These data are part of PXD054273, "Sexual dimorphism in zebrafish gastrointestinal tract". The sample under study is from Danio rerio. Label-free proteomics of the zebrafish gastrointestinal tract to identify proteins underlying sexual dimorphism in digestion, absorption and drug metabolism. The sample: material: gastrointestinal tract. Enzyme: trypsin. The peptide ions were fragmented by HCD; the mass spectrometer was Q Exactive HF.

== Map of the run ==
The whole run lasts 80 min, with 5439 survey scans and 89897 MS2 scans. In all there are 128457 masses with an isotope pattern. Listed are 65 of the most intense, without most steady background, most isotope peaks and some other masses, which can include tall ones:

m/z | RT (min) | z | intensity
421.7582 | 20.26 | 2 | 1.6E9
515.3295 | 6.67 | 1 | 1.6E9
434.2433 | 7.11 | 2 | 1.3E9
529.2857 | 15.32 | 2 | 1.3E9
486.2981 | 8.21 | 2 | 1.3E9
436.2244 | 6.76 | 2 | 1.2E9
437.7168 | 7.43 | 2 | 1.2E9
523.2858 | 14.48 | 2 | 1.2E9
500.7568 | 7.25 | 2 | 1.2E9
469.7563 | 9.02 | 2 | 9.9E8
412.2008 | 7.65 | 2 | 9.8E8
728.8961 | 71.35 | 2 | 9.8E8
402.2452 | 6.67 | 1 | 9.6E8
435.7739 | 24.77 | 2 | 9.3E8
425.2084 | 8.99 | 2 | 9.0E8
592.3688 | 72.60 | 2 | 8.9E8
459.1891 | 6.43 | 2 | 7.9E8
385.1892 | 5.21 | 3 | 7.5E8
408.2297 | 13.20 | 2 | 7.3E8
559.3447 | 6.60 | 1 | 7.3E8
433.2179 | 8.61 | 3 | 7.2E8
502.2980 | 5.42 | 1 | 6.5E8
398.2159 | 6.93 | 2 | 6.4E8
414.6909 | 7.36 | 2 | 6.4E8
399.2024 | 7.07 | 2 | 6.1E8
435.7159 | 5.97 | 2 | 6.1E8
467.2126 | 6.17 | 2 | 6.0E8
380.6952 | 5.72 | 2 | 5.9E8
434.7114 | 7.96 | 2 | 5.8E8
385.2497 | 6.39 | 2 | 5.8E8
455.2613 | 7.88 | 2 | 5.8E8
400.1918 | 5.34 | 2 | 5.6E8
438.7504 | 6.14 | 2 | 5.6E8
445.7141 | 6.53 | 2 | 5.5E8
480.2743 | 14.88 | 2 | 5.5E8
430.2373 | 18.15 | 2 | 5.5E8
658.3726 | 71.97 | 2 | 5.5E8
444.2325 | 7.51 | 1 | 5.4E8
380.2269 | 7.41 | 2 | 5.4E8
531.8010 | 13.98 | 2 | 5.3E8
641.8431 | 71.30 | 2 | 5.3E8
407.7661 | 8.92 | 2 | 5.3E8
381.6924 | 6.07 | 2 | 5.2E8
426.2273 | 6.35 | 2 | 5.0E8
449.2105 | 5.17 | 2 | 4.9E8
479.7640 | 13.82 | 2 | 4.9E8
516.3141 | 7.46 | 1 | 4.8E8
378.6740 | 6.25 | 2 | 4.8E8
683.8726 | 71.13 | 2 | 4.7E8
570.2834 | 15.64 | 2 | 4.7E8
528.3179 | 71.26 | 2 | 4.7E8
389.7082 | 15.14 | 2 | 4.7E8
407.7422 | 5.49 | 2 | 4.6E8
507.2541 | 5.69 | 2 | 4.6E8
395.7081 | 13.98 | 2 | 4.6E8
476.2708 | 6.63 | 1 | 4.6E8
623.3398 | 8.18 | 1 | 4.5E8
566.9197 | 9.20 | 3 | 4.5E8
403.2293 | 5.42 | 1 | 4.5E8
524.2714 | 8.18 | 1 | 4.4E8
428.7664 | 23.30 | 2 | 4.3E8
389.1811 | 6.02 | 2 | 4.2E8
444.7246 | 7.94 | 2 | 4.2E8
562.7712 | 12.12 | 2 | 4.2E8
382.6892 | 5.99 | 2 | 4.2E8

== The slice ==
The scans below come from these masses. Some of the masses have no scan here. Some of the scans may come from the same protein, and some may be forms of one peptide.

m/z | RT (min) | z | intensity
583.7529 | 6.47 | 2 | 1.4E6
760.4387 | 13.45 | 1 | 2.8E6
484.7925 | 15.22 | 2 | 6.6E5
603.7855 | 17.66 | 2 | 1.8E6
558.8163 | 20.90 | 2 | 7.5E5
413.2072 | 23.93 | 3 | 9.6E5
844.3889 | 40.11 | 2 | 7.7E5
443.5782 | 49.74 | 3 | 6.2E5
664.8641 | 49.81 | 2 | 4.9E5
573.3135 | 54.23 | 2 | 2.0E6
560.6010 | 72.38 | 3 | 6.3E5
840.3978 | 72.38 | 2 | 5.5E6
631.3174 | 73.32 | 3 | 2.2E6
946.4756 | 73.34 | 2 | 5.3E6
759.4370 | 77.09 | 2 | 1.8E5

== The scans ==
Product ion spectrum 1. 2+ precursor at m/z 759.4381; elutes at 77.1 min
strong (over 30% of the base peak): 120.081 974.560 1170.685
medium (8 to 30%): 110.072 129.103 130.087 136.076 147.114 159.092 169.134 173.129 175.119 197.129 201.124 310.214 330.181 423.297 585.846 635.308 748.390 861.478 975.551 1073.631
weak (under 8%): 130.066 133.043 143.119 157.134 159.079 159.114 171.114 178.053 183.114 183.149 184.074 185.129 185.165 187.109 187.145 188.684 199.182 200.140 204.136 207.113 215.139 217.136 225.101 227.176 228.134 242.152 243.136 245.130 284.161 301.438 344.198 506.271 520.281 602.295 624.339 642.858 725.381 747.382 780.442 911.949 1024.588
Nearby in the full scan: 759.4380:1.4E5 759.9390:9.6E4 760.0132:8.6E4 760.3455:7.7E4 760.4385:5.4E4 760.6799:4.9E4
Interpretation: LSFPVILIDEMLK [99%]
Source protein: Calcium-transporting ATPase (atp2a1l, A0A2R8RK22)
Fragment ions:
mz,ion
120.081,Imm-F
129.103,y1-H2O
130.087,y1-NH3
147.114,y1
169.134,internal PV-CO
173.129,a2
183.114,b2-H2O
197.129,internal PV
199.182,internal IL-CO
201.124,b2
217.136,internal FP-CO
227.176,internal IL
245.130,internal FP
310.214,internal PVI
330.181,b3-H2O
344.198,internal FPV
423.297,internal PVIL
520.281,y4
585.846,y10^2
635.308,y5
748.390,y6
861.478,y7
974.560,y8
1073.631,y9
1170.685,y10

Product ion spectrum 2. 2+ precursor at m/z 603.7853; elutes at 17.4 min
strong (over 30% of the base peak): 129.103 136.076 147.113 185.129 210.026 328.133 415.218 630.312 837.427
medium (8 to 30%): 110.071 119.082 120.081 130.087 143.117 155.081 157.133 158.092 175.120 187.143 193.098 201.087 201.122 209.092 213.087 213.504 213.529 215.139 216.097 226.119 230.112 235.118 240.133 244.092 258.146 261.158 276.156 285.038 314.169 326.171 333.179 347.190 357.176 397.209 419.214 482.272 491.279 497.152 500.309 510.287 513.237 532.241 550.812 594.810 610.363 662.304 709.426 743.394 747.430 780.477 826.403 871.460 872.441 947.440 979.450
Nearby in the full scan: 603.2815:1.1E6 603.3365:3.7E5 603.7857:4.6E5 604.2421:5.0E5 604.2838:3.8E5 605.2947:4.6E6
Interpretation: GYNELPAEEGK [95%]
Source protein: Calcium-transporting ATPase (atp2a1l, A0A2R8RK22)
Fragment ions:
mz,ion
129.103,y1-H2O
130.087,y1-NH3
136.076,Imm-Y
147.113,y1
193.098,a2
333.179,y3
357.176,internal NEL
630.312,y6
743.394,y7
872.441,y8

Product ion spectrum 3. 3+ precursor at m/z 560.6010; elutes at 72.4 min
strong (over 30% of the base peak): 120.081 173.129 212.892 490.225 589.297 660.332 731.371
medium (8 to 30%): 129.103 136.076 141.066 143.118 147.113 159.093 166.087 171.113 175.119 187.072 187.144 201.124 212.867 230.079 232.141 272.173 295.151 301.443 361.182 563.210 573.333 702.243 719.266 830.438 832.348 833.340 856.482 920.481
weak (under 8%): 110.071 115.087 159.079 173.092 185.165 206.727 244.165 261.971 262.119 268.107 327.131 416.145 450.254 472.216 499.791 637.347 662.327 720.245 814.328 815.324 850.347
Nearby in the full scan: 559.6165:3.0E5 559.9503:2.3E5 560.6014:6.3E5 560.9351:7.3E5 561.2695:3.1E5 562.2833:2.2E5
Interpretation: ADDNFSSIVAAVEEGR [99%]
Source protein: Calcium-transporting ATPase (atp2a1l, A0A2R8RK22)
Fragment ions:
mz,ion
120.081,Imm-F
143.118,internal VA-CO
159.079,a2
171.113,internal VA
173.129,internal SI-CO
175.119,y1
187.072,b2
201.124,internal SI
230.079,internal DN
232.141,y2
262.119,internal NF
295.151,y5^2
361.182,y3
416.145,b4
472.216,y4-H2O
490.225,y4
563.210,b5
589.297,y5
660.332,y6
719.266,b7-H2O
720.245,b7-NH3
731.371,y7
830.438,y8
832.348,b8-H2O
833.340,b8-NH3

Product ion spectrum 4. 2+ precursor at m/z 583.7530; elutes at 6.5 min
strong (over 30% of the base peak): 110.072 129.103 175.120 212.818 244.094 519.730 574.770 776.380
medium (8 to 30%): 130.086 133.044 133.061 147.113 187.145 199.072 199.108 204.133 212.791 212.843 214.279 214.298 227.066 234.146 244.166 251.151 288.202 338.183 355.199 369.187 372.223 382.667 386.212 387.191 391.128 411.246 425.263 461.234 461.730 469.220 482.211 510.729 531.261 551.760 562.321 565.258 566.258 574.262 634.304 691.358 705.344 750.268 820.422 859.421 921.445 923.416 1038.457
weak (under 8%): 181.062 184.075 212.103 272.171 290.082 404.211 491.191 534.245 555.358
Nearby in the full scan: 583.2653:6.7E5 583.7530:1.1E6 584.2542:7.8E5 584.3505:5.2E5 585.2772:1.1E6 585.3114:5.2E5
Interpretation: DQM[Oxidation]AATEQEK [99%]
Source protein: Calcium-transporting ATPase (atp2a1l, A0A2R8RK22)
Fragment ions:
mz,ion
129.103,y1-H2O
130.086,y1-NH3
147.113,y1
227.066,b2-NH3
244.094,b2
387.191,y3-NH3
391.128,b3
404.211,y3
634.304,y5
705.344,y6
776.380,y7
859.421,y8-CH4SO
923.416,y8

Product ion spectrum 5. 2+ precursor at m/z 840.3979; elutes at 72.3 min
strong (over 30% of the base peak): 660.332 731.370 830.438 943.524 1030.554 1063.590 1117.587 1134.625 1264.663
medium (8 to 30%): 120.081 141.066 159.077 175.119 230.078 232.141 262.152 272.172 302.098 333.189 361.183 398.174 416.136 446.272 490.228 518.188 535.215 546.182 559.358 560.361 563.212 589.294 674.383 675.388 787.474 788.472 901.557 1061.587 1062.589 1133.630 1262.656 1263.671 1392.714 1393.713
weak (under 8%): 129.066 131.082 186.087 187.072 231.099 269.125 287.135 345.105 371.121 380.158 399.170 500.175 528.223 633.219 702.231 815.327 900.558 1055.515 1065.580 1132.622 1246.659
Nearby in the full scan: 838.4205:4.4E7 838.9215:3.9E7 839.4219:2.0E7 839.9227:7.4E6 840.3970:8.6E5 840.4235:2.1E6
Same neutral mass as scan 3, at another charge and at about the same time. Recurring here: scan 3's y1, y2, y3, y4, y5, y6, y7 and y8.
Interpretation: ADDNFSSIVAAVEEGR [99%]
Source protein: Calcium-transporting ATPase (atp2a1l, A0A2R8RK22)
Fragment ions:
mz,ion
120.081,Imm-F
159.077,a2
175.119,y1
187.072,b2
230.078,internal DN
232.141,y2
302.098,b3
345.105,internal DDN
361.183,y3
490.228,y4
535.215,a5
546.182,b5-NH3
563.212,b5
589.294,y5
633.219,b6-NH3
660.332,y6
731.370,y7
830.438,y8
943.524,y9
1030.554,y10
1117.587,y11
1264.663,y12

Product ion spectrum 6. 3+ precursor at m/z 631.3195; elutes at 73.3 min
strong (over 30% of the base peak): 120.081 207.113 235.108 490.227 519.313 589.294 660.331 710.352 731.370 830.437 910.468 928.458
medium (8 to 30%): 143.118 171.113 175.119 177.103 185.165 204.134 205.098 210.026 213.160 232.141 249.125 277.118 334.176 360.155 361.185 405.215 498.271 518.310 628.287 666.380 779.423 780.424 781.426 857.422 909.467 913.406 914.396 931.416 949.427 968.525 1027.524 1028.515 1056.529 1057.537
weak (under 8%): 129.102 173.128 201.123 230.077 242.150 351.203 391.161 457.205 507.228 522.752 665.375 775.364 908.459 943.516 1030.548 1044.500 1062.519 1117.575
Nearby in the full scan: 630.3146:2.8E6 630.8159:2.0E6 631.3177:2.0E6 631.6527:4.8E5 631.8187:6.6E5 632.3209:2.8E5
Against scan 5, the neutral mass is about 212.16 Da heavier. Shared peaks include scan 5's y4, y5, y6, y7, y8, y9, y10 and y11. Moved by the same mass: scan 5's b5 to 775.364 (b7 here).
Interpretation: VLADDNFSSIVAAVEEGR [99%]
Source protein: Calcium-transporting ATPase (atp2a1l, A0A2R8RK22)
Fragment ions:
mz,ion
120.081,Imm-F
143.118,internal VA-CO
171.113,internal VA
173.128,internal SI-CO
175.119,y1
185.165,a2
201.123,internal SI
207.113,internal FS-CO
213.160,b2
230.077,internal DN
232.141,y2
235.108,internal FS
242.150,internal VAA
361.185,y3
490.227,y4
589.294,y5
628.287,b6
660.331,y6
731.370,y7
775.364,b7
830.437,y8
931.416,b9-H2O
943.516,y9
949.427,b9
1030.548,y10
1044.500,b10-H2O
1062.519,b10
1117.575,y11

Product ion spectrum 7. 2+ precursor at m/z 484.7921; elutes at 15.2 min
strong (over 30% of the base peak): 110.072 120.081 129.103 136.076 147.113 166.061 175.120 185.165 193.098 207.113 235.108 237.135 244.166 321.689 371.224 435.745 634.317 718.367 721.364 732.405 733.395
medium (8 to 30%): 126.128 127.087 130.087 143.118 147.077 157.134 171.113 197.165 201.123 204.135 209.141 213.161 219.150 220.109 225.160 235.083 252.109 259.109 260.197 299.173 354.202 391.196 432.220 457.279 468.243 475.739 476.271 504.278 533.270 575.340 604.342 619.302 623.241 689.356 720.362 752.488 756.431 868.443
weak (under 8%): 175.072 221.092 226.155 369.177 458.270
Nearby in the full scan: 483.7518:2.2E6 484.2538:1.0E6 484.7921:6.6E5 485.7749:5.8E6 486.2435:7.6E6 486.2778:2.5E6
Interpretation: IVAQVVDPK [90%]
Source protein: Biorientation of chromosomes in cell division protein 1-like 1 isoform X1 (bod1l1, A0A8M3B8C2)
Fragment ions:
mz,ion
129.103,y1-H2O
130.087,y1-NH3
147.113,y1
185.165,a2
213.161,b2
226.155,y2-H2O
244.166,y2
458.270,y4
756.431,y7

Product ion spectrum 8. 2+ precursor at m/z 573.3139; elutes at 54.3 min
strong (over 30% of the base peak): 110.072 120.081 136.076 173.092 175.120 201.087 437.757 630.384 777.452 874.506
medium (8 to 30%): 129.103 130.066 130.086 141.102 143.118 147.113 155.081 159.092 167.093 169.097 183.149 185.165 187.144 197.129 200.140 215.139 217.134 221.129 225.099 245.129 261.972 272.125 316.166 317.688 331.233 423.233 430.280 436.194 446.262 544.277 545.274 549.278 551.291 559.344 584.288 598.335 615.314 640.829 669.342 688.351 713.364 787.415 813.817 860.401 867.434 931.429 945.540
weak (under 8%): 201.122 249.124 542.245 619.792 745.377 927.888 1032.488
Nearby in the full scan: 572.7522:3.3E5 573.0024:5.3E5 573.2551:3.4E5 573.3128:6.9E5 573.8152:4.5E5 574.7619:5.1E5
Interpretation: AEAPFAIDAIK [99%]
Source protein: Organic solute transporter subunit alpha (slc51a, Q66I08)
Fragment ions:
mz,ion
120.081,Imm-F
129.103,y1-H2O
130.086,y1-NH3
141.102,internal AP-CO
147.113,y1
169.097,internal AP
173.092,a2
201.087,b2
217.134,internal PF-CO
245.129,internal PF
272.125,b3
316.166,internal APF
331.233,y3
437.757,y8^2
446.262,y4
544.277,internal PFAID
559.344,y5
615.314,internal PFAIDA
630.384,y6
777.452,y7
874.506,y8
945.540,y9

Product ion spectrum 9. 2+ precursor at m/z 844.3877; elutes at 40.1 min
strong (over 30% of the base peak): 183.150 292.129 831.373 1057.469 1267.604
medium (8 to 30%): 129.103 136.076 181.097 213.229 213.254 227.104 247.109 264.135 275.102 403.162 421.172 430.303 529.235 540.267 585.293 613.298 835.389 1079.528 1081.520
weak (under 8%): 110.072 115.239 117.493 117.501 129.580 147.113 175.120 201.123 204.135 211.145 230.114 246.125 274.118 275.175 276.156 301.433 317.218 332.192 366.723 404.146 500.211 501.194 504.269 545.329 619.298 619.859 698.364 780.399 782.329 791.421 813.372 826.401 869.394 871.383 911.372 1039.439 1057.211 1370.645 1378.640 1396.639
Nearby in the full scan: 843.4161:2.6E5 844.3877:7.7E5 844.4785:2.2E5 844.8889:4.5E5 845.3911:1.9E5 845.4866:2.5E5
Interpretation: QYEPIPEPDDVEEK [99%]
Source protein: Organic solute transporter subunit alpha (slc51a, Q66I08)
Fragment ions:
mz,ion
129.103,y1-H2O
136.076,Imm-Y
147.113,y1
183.150,internal PI-CO
211.145,internal PI
227.104,internal EP
264.135,a2
274.118,b2-H2O
275.102,b2-NH3
276.156,y2
292.129,b2
403.162,b3-H2O
404.146,b3-NH3
421.172,b3
500.211,b4-H2O
501.194,b4-NH3
504.269,y4
529.235,y9^2
613.298,b5-H2O
619.298,y5
813.372,y7-H2O
831.373,y7
835.389,p-H2O^2
1057.469,y9
1267.604,y11
1378.640,y12-H2O
1396.639,y12

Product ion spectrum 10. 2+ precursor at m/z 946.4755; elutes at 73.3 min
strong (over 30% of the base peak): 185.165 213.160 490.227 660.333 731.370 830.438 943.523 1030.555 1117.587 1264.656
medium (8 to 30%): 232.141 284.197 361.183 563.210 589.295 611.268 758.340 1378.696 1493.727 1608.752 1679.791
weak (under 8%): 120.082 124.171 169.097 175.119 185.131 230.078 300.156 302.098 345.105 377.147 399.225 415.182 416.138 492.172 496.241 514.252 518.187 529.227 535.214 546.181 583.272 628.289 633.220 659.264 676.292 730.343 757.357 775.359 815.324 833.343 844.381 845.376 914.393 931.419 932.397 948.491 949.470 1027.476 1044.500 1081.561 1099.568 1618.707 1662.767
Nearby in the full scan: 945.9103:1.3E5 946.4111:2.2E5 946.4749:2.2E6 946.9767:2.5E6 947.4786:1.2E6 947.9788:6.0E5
The same neutral mass as scan 6, in a different charge state and at about the same time. Shared peaks include that scan's y4, y5, y6, y7, y8, y9, y10 and y11.
Interpretation: VLADDNFSSIVAAVEEGR [99%]
Source protein: Calcium-transporting ATPase (atp2a1l, A0A2R8RK22)
Fragment ions:
mz,ion
120.082,Imm-F
175.119,y1
185.165,a2
213.160,b2
230.078,internal DN
232.141,y2
284.197,b3
300.156,internal LAD
302.098,internal ADD
345.105,internal DDN
361.183,y3
377.147,internal DNF
399.225,b4
415.182,internal LADD
490.227,y4
492.172,internal DDNF
496.241,b5-H2O
514.252,b5
589.295,y5
611.268,b6-NH3
628.289,b6
660.333,y6
731.370,y7
757.357,b7-H2O
758.340,b7-NH3
775.359,b7
830.438,y8
844.381,b8-H2O
845.376,b8-NH3
931.419,b9-H2O
932.397,b9-NH3
943.523,y9
1030.555,y10
1044.500,b10-H2O
1099.568,y11-H2O
1117.587,y11
1264.656,y12
1378.696,y13
1493.727,y14
1608.752,y15
1662.767,y16-NH3
1679.791,y16

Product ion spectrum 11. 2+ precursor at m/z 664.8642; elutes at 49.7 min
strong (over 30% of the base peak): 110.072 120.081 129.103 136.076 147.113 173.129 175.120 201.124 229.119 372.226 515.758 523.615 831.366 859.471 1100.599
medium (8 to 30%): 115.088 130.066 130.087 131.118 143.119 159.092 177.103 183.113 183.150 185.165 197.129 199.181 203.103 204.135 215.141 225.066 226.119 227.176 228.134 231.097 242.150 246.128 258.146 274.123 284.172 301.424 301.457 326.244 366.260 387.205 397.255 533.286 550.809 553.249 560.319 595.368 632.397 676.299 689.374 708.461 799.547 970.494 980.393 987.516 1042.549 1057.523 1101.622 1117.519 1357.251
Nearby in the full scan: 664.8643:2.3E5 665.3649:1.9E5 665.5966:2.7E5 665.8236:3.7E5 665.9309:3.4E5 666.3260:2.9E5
Interpretation: EVLQGLEYLHK [99%]
Source protein: Serine/threonine-protein kinase OSR1 (oxsr1b, Q6NWY2)
Fragment ions:
mz,ion
110.072,Imm-H
129.103,y1-H2O
130.087,y1-NH3
136.076,Imm-Y
147.113,y1
201.124,a2
229.119,b2
284.172,y2
397.255,y3
550.809,y9^2
560.319,y4
859.471,y7
970.494,y8-NH3
987.516,y8
1100.599,y9

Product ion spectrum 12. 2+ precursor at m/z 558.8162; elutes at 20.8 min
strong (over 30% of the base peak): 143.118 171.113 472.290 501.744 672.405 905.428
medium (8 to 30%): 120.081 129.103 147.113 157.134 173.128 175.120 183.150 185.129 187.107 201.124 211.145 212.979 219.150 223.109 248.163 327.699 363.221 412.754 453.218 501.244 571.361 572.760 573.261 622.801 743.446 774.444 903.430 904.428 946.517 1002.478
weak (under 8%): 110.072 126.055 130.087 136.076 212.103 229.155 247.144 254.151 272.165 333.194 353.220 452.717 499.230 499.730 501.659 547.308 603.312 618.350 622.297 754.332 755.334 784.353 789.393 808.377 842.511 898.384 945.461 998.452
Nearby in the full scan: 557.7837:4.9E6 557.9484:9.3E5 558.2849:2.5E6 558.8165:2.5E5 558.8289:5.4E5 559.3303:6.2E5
Interpretation: AVATGVATEIGK [80%]; or something else [20%]
Source protein: Calcium-transporting ATPase (atp2a1l, A0A2R8RK22), if the peptide is right
Fragment ions:
mz,ion
129.103,y1-H2O
130.087,y1-NH3
143.118,a2
147.113,y1
171.113,b2
187.107,y2-NH3
547.308,y5
618.350,y6
774.444,y8
946.517,y10

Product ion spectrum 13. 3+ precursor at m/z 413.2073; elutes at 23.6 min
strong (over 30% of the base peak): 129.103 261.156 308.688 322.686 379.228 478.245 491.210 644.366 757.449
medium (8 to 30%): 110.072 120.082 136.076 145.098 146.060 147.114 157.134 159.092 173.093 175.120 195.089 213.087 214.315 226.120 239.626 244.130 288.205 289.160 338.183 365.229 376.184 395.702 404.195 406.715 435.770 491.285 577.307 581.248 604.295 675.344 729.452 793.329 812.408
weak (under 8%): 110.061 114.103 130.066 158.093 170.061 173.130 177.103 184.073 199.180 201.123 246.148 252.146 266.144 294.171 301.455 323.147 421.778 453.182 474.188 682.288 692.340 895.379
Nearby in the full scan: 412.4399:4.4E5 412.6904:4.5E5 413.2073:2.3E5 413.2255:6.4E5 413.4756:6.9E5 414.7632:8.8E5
Interpretation: NDPVHGGSWIR [20%]; or NDPVHGGSWLR [5%]; or something else [75%]
Mass alone cannot separate the I and L versions.
Source protein: Calcium-transporting ATPase (atp2a1l, A0A2R8RK22), if the peptide is right
Fragment ions for the first candidate:
mz,ion
110.072,Imm-H
158.093,y1-NH3
159.092,Imm-W
175.120,y1
288.205,y2
338.183,y6^2
406.715,y7^2
675.344,y6
812.408,y7

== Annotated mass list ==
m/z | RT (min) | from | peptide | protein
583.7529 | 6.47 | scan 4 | DQM[Oxidation]AATEQEK | atp2a1l
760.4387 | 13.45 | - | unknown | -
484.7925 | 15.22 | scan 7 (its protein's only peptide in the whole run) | IVAQVVDPK | bod1l1 (rests on one peptide)
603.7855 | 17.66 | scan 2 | GYNELPAEEGK | atp2a1l
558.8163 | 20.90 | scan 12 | AVATGVATEIGK (uncertain) | atp2a1l, if the peptide is right
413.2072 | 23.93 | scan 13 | NDPVHGGSWIR (only a guess) | atp2a1l, if the peptide is right
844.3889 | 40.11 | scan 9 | QYEPIPEPDDVEEK | slc51a
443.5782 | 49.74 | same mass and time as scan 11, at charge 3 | EVLQGLEYLHK | oxsr1b
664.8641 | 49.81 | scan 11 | EVLQGLEYLHK | oxsr1b
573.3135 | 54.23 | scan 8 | AEAPFAIDAIK | slc51a
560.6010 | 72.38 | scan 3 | ADDNFSSIVAAVEEGR | atp2a1l
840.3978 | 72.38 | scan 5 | ADDNFSSIVAAVEEGR | atp2a1l
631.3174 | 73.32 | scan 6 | VLADDNFSSIVAAVEEGR | atp2a1l
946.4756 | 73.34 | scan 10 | VLADDNFSSIVAAVEEGR | atp2a1l
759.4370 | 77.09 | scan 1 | LSFPVILIDEMLK | atp2a1l

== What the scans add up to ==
- Scans 1, 2, 3, 4, 5, 6 and 10: 5 peptides of Calcium-transporting ATPase (atp2a1l, A0A2R8RK22). These scans cover residues 37-47, 237-246, 731-748 and 970-982 of its 993 residues. Scans 12 and 13 may belong here too.
- Scans 8 and 9: 2 peptides of Organic solute transporter subunit alpha (slc51a, Q66I08). These scans cover residues 15-25 and 300-313 of its 326 residues.